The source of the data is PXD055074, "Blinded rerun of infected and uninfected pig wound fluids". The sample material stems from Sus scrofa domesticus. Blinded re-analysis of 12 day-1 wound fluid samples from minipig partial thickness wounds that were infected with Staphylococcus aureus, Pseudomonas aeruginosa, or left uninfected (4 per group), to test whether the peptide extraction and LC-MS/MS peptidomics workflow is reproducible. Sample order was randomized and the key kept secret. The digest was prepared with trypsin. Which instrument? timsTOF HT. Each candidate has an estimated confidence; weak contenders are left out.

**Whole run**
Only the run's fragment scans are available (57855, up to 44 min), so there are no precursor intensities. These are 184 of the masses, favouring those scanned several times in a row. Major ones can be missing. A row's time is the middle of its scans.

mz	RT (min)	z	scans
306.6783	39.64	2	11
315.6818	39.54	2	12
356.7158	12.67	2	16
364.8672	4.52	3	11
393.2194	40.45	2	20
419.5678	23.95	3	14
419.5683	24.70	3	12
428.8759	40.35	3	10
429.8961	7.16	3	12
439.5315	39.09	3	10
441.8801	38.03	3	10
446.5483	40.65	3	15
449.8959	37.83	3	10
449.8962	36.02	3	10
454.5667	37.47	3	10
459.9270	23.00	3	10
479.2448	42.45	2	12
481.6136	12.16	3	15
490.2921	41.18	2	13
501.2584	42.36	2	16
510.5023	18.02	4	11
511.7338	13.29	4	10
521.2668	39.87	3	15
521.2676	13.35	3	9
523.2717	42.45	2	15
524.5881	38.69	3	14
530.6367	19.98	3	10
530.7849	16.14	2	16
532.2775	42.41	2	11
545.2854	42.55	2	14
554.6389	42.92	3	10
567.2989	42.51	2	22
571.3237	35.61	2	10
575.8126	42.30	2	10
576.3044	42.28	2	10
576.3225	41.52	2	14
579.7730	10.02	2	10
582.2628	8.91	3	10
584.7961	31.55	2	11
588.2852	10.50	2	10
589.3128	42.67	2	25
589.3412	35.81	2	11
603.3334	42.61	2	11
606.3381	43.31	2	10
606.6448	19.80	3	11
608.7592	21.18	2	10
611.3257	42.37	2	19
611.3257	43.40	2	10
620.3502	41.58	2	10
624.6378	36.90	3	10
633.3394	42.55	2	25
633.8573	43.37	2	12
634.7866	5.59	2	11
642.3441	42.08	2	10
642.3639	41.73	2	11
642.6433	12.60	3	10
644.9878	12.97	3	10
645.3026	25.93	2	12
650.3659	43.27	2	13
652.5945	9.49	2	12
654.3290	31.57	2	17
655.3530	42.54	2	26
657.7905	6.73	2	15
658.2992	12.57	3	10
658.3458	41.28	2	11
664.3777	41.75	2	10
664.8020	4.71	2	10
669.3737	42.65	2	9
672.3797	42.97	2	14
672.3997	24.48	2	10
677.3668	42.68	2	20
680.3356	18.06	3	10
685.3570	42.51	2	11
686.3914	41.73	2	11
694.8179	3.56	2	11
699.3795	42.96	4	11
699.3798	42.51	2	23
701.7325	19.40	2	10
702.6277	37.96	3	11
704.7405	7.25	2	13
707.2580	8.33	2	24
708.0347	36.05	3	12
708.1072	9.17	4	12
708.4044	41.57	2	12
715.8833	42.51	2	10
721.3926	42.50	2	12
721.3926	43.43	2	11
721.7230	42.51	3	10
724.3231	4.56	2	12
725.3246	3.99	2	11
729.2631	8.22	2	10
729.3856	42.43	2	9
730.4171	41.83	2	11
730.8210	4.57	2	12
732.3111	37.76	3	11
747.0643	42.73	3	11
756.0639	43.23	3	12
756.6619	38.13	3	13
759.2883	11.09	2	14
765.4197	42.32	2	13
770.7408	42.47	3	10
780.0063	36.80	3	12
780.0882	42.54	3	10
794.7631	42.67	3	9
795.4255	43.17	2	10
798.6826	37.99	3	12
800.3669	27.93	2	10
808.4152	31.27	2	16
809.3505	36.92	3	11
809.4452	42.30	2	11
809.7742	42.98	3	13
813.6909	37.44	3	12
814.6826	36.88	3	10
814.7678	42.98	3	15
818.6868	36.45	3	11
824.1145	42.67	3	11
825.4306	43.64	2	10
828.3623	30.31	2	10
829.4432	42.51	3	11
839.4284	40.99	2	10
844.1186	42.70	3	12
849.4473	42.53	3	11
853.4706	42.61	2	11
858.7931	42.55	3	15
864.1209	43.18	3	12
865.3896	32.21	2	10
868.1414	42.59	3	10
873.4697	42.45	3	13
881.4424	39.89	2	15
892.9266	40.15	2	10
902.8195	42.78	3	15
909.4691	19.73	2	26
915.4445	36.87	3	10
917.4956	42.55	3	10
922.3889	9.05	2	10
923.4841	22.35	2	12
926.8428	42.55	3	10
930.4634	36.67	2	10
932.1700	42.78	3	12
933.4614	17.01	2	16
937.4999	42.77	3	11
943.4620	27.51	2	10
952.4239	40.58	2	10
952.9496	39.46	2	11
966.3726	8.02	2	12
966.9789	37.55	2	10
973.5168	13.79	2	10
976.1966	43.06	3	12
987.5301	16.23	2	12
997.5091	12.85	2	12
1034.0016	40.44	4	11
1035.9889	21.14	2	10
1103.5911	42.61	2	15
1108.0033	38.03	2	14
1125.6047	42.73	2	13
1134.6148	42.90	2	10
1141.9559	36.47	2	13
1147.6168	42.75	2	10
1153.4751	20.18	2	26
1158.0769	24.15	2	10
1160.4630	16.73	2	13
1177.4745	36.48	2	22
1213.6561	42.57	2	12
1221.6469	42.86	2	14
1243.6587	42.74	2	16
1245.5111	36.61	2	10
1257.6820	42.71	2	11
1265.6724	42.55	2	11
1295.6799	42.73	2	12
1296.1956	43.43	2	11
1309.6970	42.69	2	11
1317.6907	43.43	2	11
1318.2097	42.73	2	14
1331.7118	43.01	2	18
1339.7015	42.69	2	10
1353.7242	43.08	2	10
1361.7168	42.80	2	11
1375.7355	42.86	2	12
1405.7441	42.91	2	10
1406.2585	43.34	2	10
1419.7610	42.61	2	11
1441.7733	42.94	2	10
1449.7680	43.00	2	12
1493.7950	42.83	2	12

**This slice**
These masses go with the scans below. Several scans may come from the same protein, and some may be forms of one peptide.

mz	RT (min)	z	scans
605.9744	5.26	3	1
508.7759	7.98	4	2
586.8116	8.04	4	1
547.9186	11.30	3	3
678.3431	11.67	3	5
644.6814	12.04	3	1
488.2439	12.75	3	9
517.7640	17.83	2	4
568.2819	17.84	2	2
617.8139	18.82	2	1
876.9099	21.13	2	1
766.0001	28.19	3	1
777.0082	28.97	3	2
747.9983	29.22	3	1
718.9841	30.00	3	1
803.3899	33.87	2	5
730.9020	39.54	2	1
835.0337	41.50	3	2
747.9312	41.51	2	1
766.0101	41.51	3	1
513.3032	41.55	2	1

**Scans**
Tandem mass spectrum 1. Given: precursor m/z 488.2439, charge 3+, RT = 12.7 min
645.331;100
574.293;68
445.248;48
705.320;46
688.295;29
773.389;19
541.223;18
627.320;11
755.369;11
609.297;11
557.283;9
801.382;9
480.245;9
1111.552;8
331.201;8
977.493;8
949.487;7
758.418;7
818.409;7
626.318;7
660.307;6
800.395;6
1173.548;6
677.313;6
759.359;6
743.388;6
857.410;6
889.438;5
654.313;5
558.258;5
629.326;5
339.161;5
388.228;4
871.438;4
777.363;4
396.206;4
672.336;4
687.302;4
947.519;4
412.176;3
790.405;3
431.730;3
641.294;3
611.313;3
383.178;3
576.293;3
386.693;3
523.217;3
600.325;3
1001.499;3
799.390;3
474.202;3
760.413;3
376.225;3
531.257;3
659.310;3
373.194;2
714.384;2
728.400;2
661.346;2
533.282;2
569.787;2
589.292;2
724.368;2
Top candidate: QDKGEFLAEGGGVR
Confidence: highly likely, 90%
From: Fibrinogen alpha chain (A0A8D0SKY3)
Peak labels:
* 645.33 = y7
* 574.29 = y6
* 445.25 = y5
* 705.32 = b6
* 688.30 = b6-NH3
* 541.22 = b5-NH3
* 627.32 = y7-H2O
* 801.38 = b7-NH3
* 758.42 = y8
* 818.41 = b7
* 800.40 = b7-H2O
* 889.44 = b8
* 558.26 = b5
* 388.23 = y4
* 871.44 = b8-H2O
* 687.30 = b6-H2O
* 412.18 = b4-NH3
* 790.41 = a7

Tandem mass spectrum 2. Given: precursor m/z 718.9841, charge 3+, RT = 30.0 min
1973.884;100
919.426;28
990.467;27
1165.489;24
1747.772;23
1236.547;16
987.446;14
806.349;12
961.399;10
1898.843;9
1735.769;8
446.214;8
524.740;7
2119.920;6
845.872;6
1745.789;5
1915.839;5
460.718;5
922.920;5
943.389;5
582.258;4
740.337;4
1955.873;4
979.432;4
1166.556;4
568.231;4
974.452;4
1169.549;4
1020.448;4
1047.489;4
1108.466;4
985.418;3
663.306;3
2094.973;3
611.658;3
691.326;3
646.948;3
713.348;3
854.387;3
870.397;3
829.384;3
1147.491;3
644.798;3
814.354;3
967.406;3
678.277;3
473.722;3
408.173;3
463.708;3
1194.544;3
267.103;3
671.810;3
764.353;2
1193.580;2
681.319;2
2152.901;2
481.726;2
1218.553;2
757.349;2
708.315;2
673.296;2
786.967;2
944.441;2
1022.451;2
Top candidate: THPGGPGSDLAGFFHPDGPEY
Confidence: almost certain, 99%
From: a variant or close relative of Fibrinogen alpha chain (A0A8D0SKY3)
Peak labels:
* 1973.88 = b20
* 919.43 = b10
* 990.47 = b11
* 1165.49 = y10
* 1747.77 = b18
* 1236.55 = y11
* 987.45 = b20^2
* 806.35 = b9
* 961.40 = y8
* 1898.84 = y19-H2O
* 845.87 = b17^2
* 922.92 = b19^2
* 943.39 = y8-H2O
* 1955.87 = b20-H2O
* 1166.56 = a13
* 1047.49 = b12
* 1108.47 = y9
* 691.33 = b8
* 1147.49 = y10-H2O
* 408.17 = y3
* 1194.54 = b13
* 673.30 = b8-H2O

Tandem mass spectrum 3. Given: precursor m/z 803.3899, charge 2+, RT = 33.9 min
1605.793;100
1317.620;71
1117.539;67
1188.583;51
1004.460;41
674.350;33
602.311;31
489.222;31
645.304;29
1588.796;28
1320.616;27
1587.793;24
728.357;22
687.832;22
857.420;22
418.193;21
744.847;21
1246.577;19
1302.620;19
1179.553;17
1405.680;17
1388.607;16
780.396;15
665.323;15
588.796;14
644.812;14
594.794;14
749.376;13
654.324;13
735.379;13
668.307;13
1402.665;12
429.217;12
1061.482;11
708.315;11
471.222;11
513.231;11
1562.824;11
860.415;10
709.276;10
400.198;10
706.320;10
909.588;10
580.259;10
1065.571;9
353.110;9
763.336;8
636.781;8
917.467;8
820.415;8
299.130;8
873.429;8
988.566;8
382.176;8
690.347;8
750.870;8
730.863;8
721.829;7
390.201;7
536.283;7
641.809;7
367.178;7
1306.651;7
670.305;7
Top candidate: AEVQDKGEFLAEGGGV
Confidence: almost certain, 99%
From: Fibrinogen alpha chain (A0A8D0SKY3)
Peak labels:
* 1317.62 = b12
* 1117.54 = b10
* 1188.58 = b11
* 1004.46 = b9
* 602.31 = y7
* 489.22 = y6
* 645.30 = y13-NH3^2
* 728.36 = b7
* 687.83 = b13^2
* 418.19 = y5
* 744.85 = b15^2
* 1405.68 = y14
* 644.81 = y13-H2O^2
* 594.79 = b11^2
* 749.38 = y8
* 471.22 = y6-H2O
* 860.42 = y9-H2O
* 390.20 = internal EFL

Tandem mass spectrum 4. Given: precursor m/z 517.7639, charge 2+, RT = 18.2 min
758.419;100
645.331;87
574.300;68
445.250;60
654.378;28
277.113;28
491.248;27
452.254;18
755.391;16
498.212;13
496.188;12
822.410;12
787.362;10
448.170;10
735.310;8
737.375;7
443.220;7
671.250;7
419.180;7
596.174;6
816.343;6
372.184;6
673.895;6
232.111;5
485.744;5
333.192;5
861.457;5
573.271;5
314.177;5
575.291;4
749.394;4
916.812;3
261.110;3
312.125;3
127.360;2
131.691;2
Relative to scan 1, this peptide measures about 428.20 Da lighter. The peaks in common include that scan's y5, y6, y7 and y8.
Top candidate: EFLAEGGGVR
Confidence: highly likely, 85%
From: Fibrinogen alpha chain (A0A8D0SKY3)
Peak labels:
* 758.42 = y8
* 645.33 = y7
* 574.30 = y6
* 445.25 = y5
* 277.11 = b2
* 314.18 = y3-NH3

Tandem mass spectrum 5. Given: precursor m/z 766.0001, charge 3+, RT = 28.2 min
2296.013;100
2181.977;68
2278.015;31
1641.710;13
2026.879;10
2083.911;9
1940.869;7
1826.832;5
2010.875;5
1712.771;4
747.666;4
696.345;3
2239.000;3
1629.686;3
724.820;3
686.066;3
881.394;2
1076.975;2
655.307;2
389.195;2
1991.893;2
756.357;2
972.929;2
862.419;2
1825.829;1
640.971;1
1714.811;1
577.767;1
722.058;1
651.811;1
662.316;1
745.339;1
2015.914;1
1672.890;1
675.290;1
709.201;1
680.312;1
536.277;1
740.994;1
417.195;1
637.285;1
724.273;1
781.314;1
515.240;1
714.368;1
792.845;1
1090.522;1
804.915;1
Top candidate: GGPGSDLAGFFHPDGPEYSSSSK
Confidence: about even, 60%
From: a variant or close relative of Fibrinogen alpha chain (A0A8D0SKY3), if the peptide is right
Peak labels:
* 2296.01 = p
* 2181.98 = y21
* 1641.71 = y15
* 1940.87 = y18
* 2010.88 = y19-NH3
* 1712.77 = y16
* 2239.00 = y22
* 655.31 = b8
* 1825.83 = y17
* 637.29 = b8-H2O
* 792.85 = y14^2

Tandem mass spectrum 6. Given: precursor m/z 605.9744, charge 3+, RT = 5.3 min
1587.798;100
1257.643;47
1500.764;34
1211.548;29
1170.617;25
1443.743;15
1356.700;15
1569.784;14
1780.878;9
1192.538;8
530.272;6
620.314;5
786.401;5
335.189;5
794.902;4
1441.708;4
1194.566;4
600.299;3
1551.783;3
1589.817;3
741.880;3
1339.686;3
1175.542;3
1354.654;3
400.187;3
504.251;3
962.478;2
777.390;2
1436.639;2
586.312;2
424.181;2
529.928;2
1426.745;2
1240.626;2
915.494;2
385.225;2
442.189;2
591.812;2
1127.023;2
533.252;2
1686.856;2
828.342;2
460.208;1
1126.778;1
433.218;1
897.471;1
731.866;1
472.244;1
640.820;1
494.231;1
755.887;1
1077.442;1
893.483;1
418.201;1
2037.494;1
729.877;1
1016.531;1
Top candidate: EVSGSVSPGTKSEVHTSK
Confidence: almost certain, 99%
From: Fibrinogen alpha chain (A0A8D0SKY3)
Peak labels:
* 1587.80 = y16
* 1257.64 = y12
* 1500.76 = y15
* 1170.62 = y11
* 1443.74 = y14
* 1356.70 = y13
* 1569.78 = y16-H2O
* 620.31 = y12-H2O^2
* 335.19 = y3
* 600.30 = p-NH3^3
* 741.88 = y15-H2O^2
* 1339.69 = y13-NH3
* 1426.75 = y14-NH3
* 1240.63 = y12-NH3
* 915.49 = y8
* 442.19 = b5-H2O
* 1686.86 = y17
* 460.21 = b5
* 897.47 = y8-H2O
* 472.24 = y4
* 1016.53 = y9

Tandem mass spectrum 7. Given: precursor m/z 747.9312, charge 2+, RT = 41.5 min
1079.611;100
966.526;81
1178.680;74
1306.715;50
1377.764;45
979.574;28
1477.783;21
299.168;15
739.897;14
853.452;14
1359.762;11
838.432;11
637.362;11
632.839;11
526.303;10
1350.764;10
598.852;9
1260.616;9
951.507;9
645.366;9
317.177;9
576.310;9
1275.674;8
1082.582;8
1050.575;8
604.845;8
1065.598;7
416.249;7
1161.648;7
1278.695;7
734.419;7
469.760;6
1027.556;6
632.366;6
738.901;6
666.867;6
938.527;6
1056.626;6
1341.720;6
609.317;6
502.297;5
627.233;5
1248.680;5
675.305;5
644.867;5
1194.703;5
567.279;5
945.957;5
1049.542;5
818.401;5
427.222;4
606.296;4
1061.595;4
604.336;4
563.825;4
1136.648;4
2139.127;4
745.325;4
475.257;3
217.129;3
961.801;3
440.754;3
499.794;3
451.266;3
Top candidate: KPAGPSVSELIVQAV
Confidence: almost certain, 99%
From: a variant or close relative of Histone H2B (H2BC9, A0A8D0R4J0)
Peak labels:
* 1079.61 = b11
* 966.53 = b10
* 1178.68 = b12
* 1306.72 = b13
* 1377.76 = b14
* 299.17 = y3-H2O
* 853.45 = b9
* 1359.76 = b14-H2O
* 637.36 = b7
* 645.37 = b13-NH3^2
* 317.18 = y3
* 416.25 = y4
* 1161.65 = b12-NH3
* 1027.56 = y10-NH3
* 938.53 = a10
* 644.87 = b13-H2O^2
* 427.22 = b9^2
* 1061.60 = b11-H2O
* 475.26 = b10-NH3^2
* 451.27 = b5

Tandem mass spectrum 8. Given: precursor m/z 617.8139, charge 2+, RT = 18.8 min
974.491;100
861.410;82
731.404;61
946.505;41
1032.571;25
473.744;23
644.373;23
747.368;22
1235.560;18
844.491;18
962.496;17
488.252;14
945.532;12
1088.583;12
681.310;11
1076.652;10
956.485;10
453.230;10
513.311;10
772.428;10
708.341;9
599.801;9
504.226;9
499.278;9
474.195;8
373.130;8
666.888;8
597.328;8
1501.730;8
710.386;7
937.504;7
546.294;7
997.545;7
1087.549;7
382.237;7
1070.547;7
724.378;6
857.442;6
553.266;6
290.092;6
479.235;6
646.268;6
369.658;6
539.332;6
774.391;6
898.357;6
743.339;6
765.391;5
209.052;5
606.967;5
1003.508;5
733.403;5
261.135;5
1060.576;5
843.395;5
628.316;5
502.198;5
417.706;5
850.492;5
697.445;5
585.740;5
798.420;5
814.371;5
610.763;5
Top candidate: DSSTLSRNIIE
Confidence: almost certain, 99%
From: Fibrinogen alpha chain (A0A8D0SKY3)
Peak labels:
* 974.49 = b9
* 861.41 = b8
* 731.40 = y6
* 1032.57 = y9
* 644.37 = y5
* 747.37 = b7
* 844.49 = y7
* 945.53 = y8
* 956.49 = b9-H2O
* 504.23 = b5
* 1070.55 = b10-NH3
* 479.24 = b9-NH3^2
* 843.40 = b8-H2O

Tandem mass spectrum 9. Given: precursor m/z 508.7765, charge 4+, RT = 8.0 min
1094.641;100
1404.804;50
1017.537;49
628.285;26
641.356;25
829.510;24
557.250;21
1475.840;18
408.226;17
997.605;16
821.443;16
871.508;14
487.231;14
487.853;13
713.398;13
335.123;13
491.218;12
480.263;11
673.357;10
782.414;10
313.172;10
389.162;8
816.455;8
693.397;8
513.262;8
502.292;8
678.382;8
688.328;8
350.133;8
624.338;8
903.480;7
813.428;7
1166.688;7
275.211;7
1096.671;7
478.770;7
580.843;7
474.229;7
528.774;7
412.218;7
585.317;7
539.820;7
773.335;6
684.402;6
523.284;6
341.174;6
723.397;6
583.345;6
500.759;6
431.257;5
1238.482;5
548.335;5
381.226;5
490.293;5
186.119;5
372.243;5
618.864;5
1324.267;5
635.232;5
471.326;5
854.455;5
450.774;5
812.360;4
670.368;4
Top candidate: SETAPAAPAAAPPAEKTPVKK
Confidence: highly likely, 95%
From: a variant or close relative of Histone H2B (H2BC9, A0A8D0R4J0)
Peak labels:
* 1094.64 = y10
* 1404.80 = y14
* 628.29 = b7
* 829.51 = y7
* 557.25 = b6
* 1475.84 = y15
* 997.61 = y9
* 389.16 = b4
* 523.28 = internal PPAEK
* 583.35 = y11^2
* 490.29 = y9-H2O^2
* 618.86 = y12^2
* 471.33 = y4
* 450.77 = y8^2

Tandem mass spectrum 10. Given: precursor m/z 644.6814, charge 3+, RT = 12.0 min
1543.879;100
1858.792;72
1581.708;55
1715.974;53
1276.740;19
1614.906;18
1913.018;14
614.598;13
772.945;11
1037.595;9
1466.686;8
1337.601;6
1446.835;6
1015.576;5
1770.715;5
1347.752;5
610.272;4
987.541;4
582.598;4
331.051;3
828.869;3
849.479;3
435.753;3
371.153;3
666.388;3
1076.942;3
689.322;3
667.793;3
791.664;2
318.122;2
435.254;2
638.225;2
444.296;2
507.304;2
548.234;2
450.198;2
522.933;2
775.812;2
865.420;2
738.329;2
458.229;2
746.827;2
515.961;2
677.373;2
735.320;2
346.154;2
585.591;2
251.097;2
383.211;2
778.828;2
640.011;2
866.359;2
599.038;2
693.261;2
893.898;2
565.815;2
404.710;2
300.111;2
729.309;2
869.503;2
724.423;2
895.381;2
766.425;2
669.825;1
Top candidate: SETAPVAPAAPAPAEKTPVK
Confidence: highly likely, 90%
From: Histone H2B (H2BC9, A0A8D0R4J0)
Peak labels:
* 1543.88 = y16
* 1715.97 = y18
* 1276.74 = y13
* 1614.91 = y17
* 1037.60 = y10
* 1446.84 = y15
* 1347.75 = y14
* 849.48 = y18-H2O^2
* 371.15 = b4-H2O
* 435.25 = y8^2
* 869.50 = y8

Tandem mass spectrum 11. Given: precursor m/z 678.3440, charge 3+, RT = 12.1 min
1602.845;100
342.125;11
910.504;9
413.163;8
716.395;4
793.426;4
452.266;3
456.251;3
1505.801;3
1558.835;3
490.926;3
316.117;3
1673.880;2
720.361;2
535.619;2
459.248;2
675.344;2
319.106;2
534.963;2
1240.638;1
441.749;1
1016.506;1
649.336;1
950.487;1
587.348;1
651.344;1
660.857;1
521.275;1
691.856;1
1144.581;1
Top candidate: (ac)-SETAPPAPAASTPPEKPSAGK
Confidence: highly likely, 90%
From: a variant or close relative of Histone H2B (H2BC9, A0A8D0R4J0)
Peak labels:
* 1602.85 = y17
* 342.13 = b3-H2O
* 910.50 = y9
* 413.16 = b4-H2O
* 716.40 = y7
* 793.43 = y17-NH3^2
* 1505.80 = y16
* 1673.88 = y18
* 459.25 = y5
* 1240.64 = y13
* 587.35 = y6

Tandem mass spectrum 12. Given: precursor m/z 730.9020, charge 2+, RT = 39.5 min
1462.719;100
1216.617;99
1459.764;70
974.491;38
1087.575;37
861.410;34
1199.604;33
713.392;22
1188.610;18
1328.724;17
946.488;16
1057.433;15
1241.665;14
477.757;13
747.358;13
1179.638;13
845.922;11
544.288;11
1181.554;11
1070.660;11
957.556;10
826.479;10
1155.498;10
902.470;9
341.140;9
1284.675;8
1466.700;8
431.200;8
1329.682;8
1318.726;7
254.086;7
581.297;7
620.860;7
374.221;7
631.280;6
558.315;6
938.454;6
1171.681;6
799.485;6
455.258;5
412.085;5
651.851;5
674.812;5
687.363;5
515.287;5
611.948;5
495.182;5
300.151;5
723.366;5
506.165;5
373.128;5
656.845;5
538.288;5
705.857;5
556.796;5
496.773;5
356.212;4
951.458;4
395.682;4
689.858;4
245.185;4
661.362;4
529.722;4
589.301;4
Relative to scan 8, the neutral mass is about 226.18 Da heavier. Shared peaks include that scan's b7, b8 and b9. Shifted by that mass: that scan's y7 to 1070.66 (y9 here).
Top candidate: DSSTLSRNIIELL
Confidence: almost certain, 99%
From: Fibrinogen alpha chain (A0A8D0SKY3)
Peak labels:
* 1216.62 = b11
* 974.49 = b9
* 1087.58 = b10
* 861.41 = b8
* 1199.60 = b11-NH3
* 1188.61 = a11
* 1328.72 = y12-NH3
* 946.49 = a9
* 747.36 = b7
* 544.29 = b10^2
* 1070.66 = y9
* 957.56 = y8
* 431.20 = b8^2
* 1329.68 = b12
* 620.86 = y11-H2O^2
* 373.13 = b4-H2O
* 656.85 = b12-NH3^2
* 356.21 = y3-H2O
* 245.19 = y2

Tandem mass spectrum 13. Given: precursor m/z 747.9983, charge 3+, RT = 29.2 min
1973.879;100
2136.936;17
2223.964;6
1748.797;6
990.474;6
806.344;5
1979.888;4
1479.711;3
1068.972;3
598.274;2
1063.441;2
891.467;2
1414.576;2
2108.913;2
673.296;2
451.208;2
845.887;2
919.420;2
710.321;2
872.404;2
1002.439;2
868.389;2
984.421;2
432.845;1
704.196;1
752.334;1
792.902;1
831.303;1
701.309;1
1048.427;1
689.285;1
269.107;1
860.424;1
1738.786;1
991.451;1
Relative to scan 2, the neutral mass is about 87.04 Da heavier. The peaks in common include scan 2's b9, b10, b11, b17^2 and b20. Moved by the same mass: that scan's y8 to 1048.43 (y9 here).
Top candidate: THPGGPGSDLAGFFHPDGPEYS
Confidence: highly likely, 90%
From: a variant or close relative of Fibrinogen alpha chain (A0A8D0SKY3)
Peak labels:
* 1973.88 = b20
* 2136.94 = b21
* 990.47 = b11
* 806.34 = b9
* 1068.97 = b21^2
* 673.30 = b8-H2O
* 451.21 = b10-H2O^2
* 845.89 = b17^2
* 919.42 = b10
* 1002.44 = y20^2
* 1048.43 = y9

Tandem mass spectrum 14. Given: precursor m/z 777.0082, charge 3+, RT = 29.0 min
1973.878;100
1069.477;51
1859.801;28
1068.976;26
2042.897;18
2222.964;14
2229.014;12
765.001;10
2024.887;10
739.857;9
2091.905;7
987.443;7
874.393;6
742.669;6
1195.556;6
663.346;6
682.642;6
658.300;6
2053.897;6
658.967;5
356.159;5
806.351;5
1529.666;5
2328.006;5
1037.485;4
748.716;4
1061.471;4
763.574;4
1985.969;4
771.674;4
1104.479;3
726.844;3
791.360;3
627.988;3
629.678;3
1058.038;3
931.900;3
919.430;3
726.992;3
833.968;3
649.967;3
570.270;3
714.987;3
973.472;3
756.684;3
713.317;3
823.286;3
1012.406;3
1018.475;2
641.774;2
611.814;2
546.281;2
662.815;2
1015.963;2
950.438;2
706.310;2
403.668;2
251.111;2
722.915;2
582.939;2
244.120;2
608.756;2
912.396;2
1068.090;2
Against scan 13, this peptide measures about 87.03 Da heavier. The peaks in common include scan 13's b9, b10, b20 and b21^2.
Top candidate: THPGGPGSDLAGFFHPDGPEYSS
Confidence: highly likely, 90%
From: a variant or close relative of Fibrinogen alpha chain (A0A8D0SKY3)
Peak labels:
* 1973.88 = b20
* 1069.48 = b21^2+i
* 1068.98 = b21^2
* 987.44 = b20^2
* 874.39 = b18^2
* 806.35 = b9
* 919.43 = b10
* 641.77 = y11^2

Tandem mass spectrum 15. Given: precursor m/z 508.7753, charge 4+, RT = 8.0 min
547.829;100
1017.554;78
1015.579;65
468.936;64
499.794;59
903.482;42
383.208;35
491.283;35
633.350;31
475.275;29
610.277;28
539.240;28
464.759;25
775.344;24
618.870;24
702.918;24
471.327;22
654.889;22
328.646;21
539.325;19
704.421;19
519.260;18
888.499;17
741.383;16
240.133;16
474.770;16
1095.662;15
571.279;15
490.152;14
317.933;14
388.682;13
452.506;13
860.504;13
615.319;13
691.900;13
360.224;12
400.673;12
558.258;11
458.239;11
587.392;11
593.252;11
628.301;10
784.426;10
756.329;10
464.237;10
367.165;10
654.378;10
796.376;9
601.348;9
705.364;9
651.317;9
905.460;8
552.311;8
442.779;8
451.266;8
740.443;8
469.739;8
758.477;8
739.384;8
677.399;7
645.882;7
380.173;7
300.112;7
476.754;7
Top candidate: SETAPAAPAAAPPAEKTPVKK
Confidence: highly likely, 90%
From: a variant or close relative of Histone H2B (H2BC9, A0A8D0R4J0)
Peak labels:
* 547.83 = y10^2
* 468.94 = y14^3
* 610.28 = b7-H2O
* 539.24 = b6-H2O
* 618.87 = y12^2
* 702.92 = y14^2
* 471.33 = y4
* 539.33 = y10-NH3^2
* 240.13 = internal APA
* 628.30 = b7
* 654.38 = y13^2
* 796.38 = b9
* 645.88 = y13-NH3^2

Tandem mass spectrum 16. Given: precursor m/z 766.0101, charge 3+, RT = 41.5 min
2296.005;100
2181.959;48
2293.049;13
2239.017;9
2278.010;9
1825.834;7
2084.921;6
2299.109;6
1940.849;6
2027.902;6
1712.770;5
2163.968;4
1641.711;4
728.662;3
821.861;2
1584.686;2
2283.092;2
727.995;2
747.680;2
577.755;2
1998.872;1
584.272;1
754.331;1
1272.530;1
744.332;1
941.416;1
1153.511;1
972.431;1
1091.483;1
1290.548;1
Top candidate: GGPGSDLAGFFHPDGPEYSSSSK
Confidence: almost certain, 99%
From: a variant or close relative of Fibrinogen alpha chain (A0A8D0SKY3)
Peak labels:
* 2296.01 = p
* 2181.96 = y21
* 2239.02 = y22
* 1825.83 = y17
* 2084.92 = y20
* 1940.85 = y18
* 2027.90 = y19
* 1712.77 = y16
* 2163.97 = y21-H2O
* 1641.71 = y15
* 1584.69 = y14
* 728.00 = y21^3
* 584.27 = b7
* 1272.53 = y12-H2O
* 941.42 = y9
* 1153.51 = y11
* 1091.48 = y21^2
* 1290.55 = y12

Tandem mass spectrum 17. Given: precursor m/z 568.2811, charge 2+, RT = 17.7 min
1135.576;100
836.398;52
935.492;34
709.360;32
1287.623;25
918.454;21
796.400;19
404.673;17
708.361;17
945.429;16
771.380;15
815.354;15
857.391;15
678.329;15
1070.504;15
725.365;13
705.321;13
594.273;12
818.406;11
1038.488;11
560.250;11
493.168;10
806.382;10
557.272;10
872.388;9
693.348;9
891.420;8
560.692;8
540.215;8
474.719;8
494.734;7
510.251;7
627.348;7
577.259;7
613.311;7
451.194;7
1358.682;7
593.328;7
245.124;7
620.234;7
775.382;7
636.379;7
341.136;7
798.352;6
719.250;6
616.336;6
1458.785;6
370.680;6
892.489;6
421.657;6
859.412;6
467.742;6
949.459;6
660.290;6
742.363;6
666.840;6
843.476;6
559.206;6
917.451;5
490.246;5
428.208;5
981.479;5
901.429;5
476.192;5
Top candidate: AEVQDKGEFL
Confidence: more likely than not, 80%
From: Fibrinogen alpha chain (A0A8D0SKY3), if the peptide is right
Peak labels:
* 935.49 = y8
* 918.45 = y8-NH3
* 708.36 = y6
* 857.39 = b8
* 818.41 = y7-H2O
* 593.33 = y5
* 428.21 = b4

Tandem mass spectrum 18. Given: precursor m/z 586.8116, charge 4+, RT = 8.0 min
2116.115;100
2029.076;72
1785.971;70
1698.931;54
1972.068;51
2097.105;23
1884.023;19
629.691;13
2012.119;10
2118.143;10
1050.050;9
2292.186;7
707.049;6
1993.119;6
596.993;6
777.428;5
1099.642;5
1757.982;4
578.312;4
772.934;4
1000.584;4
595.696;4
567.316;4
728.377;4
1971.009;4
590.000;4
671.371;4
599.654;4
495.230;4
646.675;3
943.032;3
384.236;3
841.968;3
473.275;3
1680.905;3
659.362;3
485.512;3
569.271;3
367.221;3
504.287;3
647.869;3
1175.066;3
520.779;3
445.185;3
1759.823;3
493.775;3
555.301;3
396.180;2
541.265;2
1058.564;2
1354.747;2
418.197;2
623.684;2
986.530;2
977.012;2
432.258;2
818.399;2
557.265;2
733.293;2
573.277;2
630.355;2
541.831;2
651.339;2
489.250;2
Relative to scan 6, this peptide measures about 528.32 Da heavier. Shifted by that mass: that scan's y11 to 1698.93 (y16 here), y12 to 1785.97 (y17 here), y14 to 1972.07 (y19 here), y15 to 2029.08 (y20 here), y16 to 2116.12 (y21 here).
Top candidate: EVSGSVSPGTKSEVHTSKLVTSK
Confidence: almost certain, 99%
From: Fibrinogen alpha chain (A0A8D0SKY3)
Peak labels:
* 2116.12 = y21
* 2029.08 = y20
* 1785.97 = y17
* 1698.93 = y16
* 1972.07 = y19
* 1050.05 = y21-NH3^2
* 1099.64 = y10
* 772.93 = y14^2
* 1000.58 = y9
* 943.03 = y18^2
* 1680.91 = y16-H2O
* 367.22 = y10^3
* 541.27 = b6-H2O
* 1058.56 = y21^2
* 986.53 = y19^2
* 432.26 = y8^2
* 557.27 = b17^3

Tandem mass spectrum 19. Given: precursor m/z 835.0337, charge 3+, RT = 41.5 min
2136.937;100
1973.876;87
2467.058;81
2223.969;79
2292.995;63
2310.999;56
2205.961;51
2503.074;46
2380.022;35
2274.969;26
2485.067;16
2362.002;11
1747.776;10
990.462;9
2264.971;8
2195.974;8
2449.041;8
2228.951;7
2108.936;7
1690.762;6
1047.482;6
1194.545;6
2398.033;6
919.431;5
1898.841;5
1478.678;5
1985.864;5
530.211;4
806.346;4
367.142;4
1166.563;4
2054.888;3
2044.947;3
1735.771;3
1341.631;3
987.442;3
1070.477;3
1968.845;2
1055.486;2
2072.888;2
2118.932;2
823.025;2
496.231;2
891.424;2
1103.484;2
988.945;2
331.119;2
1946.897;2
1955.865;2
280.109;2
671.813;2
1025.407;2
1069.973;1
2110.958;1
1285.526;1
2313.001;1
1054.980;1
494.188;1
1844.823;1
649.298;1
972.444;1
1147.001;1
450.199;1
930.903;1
Against scan 14, this peptide measures about 174.08 Da heavier. Recurring here: scan 14's b9, b10, b20 and b20^2.
Top candidate: THPGGPGSDLAGFFHPDGPEYSSSS
Confidence: almost certain, 99%
From: a variant or close relative of Fibrinogen alpha chain (A0A8D0SKY3)
Peak labels:
* 2136.94 = b21
* 1973.88 = b20
* 2223.97 = b22
* 2293.00 = b23-H2O
* 2311.00 = b23
* 2205.96 = b22-H2O
* 2503.07 = p
* 2380.02 = b24-H2O
* 1747.78 = b18
* 990.46 = b11
* 2264.97 = y23
* 2195.97 = a22
* 2108.94 = a21
* 1690.76 = b17
* 1047.48 = b12
* 1194.55 = b13
* 2398.03 = b24
* 919.43 = b10
* 1478.68 = b15
* 530.21 = y5
* 806.35 = b9
* 367.14 = y4
* 1166.56 = a13
* 1341.63 = b14
* 987.44 = b20^2
* 2118.93 = b21-H2O
* 891.42 = a10
* 1103.48 = b22-H2O^2
* 1955.87 = b20-H2O
* 280.11 = y3
* 1025.41 = y10
* 1844.82 = b19
* 972.44 = b11-H2O
* 1147.00 = b23-H2O^2

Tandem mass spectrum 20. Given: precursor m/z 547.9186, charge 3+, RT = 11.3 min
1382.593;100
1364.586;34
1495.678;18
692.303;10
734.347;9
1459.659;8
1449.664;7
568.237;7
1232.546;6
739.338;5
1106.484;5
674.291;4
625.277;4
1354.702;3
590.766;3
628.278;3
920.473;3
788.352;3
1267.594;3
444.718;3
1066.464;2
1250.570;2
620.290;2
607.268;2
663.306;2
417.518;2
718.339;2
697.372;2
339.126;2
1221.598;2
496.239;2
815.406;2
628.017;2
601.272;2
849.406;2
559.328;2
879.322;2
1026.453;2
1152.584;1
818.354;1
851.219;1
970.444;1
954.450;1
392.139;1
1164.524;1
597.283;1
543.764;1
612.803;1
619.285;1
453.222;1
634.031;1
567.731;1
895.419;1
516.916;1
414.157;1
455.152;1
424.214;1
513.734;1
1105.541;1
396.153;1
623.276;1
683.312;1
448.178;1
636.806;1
Top candidate: unidentified

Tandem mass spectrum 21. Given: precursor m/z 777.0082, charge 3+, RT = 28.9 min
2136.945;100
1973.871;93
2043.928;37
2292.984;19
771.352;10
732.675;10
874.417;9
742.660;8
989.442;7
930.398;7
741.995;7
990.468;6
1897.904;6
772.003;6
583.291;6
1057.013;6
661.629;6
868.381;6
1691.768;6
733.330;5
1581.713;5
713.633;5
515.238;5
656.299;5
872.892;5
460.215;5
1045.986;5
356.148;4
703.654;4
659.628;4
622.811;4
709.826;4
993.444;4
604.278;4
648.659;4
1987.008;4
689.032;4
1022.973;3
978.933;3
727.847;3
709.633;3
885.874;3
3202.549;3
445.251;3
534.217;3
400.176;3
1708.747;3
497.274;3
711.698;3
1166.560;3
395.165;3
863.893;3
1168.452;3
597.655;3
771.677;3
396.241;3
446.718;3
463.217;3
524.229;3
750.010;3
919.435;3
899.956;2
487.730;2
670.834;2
Top candidate: unidentified

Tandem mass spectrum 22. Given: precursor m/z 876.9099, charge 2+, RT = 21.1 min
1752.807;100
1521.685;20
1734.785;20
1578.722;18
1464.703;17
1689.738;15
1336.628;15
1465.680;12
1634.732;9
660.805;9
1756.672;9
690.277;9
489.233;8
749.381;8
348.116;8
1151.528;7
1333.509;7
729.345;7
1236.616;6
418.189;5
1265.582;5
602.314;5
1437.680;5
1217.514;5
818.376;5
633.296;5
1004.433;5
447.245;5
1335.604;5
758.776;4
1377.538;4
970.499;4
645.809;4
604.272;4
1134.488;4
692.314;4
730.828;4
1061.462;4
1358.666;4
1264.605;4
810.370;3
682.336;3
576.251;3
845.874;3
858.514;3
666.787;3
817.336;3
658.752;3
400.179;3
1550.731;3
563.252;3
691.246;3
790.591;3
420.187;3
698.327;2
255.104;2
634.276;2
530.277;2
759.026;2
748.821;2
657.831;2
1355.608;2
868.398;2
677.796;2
Compared with scan 3, this peptide measures about 147.04 Da heavier. Recurring here: that scan's y5, y6, y7 and y8. Moved by the same mass: scan 3's b10 to 1264.61 (b11 here), b11 to 1335.60 (b12 here).
Top candidate: M(ox)AEVQDKGEFLAEGGGV
Confidence: almost certain, 99%
From: Fibrinogen alpha chain (A0A8D0SKY3)
Peak labels:
* 1752.81 = p
* 1521.69 = b14
* 1578.72 = b15
* 690.28 = b6
* 489.23 = y6
* 749.38 = y8
* 348.12 = b3
* 418.19 = y5
* 602.31 = y7
* 818.38 = b7
* 1004.43 = b9
* 1335.60 = b12
* 1134.49 = b10-NH3
* 1264.61 = b11
* 576.25 = b10^2
* 400.18 = y5-H2O
* 868.40 = p-NH3^2

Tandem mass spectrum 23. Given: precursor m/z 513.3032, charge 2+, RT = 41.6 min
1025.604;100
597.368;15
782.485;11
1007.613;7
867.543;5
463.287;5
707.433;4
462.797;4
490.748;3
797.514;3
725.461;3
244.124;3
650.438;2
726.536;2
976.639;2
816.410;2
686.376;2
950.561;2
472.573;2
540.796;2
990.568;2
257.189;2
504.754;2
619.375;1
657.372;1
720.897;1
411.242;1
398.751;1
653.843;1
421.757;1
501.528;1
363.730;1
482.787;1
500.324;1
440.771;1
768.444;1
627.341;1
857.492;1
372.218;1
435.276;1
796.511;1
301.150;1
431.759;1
Top candidate: TGAAKPKKPAG
Confidence: almost certain, 99%
From: a variant or close relative of Histone H2B (H2BC9, A0A8D0R4J0)
Peak labels:
* 1025.60 = p
* 597.37 = y6
* 782.49 = b8
* 867.54 = y9
* 725.46 = y7
* 244.12 = y3
* 950.56 = b10
* 411.24 = b5-H2O
* 398.75 = y8^2
* 500.32 = y5
* 372.22 = y4
* 796.51 = y8
* 301.15 = b4
* 431.76 = b9-NH3^2

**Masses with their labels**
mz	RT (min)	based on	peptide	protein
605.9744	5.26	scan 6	EVSGSVSPGTKSEVHTSK	Fibrinogen alpha chain (A0A8D0SKY3)
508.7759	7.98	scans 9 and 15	SETAPAAPAAAPPAEKTPVKK	a variant or close relative of H2BC9
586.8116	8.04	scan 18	EVSGSVSPGTKSEVHTSKLVTSK	Fibrinogen alpha chain (A0A8D0SKY3)
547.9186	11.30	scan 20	no label	-
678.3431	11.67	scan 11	(ac)-SETAPPAPAASTPPEKPSAGK	a variant or close relative of H2BC9
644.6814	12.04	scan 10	SETAPVAPAAPAPAEKTPVK	H2BC9
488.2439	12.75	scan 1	QDKGEFLAEGGGVR	Fibrinogen alpha chain (A0A8D0SKY3)
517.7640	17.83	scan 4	EFLAEGGGVR	Fibrinogen alpha chain (A0A8D0SKY3)
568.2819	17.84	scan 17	AEVQDKGEFL (uncertain)	Fibrinogen alpha chain (A0A8D0SKY3), if the peptide is right
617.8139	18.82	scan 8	DSSTLSRNIIE	Fibrinogen alpha chain (A0A8D0SKY3)
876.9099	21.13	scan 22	M(ox)AEVQDKGEFLAEGGGV	Fibrinogen alpha chain (A0A8D0SKY3)
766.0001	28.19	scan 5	GGPGSDLAGFFHPDGPEYSSSSK (uncertain)	a variant or close relative of Fibrinogen alpha chain (A0A8D0SKY3), if the peptide is right
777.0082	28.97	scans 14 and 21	THPGGPGSDLAGFFHPDGPEYSS	a variant or close relative of Fibrinogen alpha chain (A0A8D0SKY3)
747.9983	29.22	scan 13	THPGGPGSDLAGFFHPDGPEYS	a variant or close relative of Fibrinogen alpha chain (A0A8D0SKY3)
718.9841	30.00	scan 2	THPGGPGSDLAGFFHPDGPEY	a variant or close relative of Fibrinogen alpha chain (A0A8D0SKY3)
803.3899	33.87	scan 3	AEVQDKGEFLAEGGGV	Fibrinogen alpha chain (A0A8D0SKY3)
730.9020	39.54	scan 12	DSSTLSRNIIELL	Fibrinogen alpha chain (A0A8D0SKY3)
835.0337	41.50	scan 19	THPGGPGSDLAGFFHPDGPEYSSSS	a variant or close relative of Fibrinogen alpha chain (A0A8D0SKY3)
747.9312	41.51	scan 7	KPAGPSVSELIVQAV	a variant or close relative of H2BC9
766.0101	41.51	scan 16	GGPGSDLAGFFHPDGPEYSSSSK	a variant or close relative of Fibrinogen alpha chain (A0A8D0SKY3)
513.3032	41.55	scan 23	TGAAKPKKPAG	a variant or close relative of H2BC9

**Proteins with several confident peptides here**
- Scans 1, 2, 3, 4, 6, 8, 12, 13, 14, 16, 18, 19 and 22: 13 peptides of Fibrinogen alpha chain (A0A8D0SKY3) or of its close relatives. Scans 5 and 17 may belong here too.
- Scans 7, 9, 10, 11, 15 and 23: 5 peptides of Histone H2B (H2BC9, A0A8D0R4J0) or of its close relatives.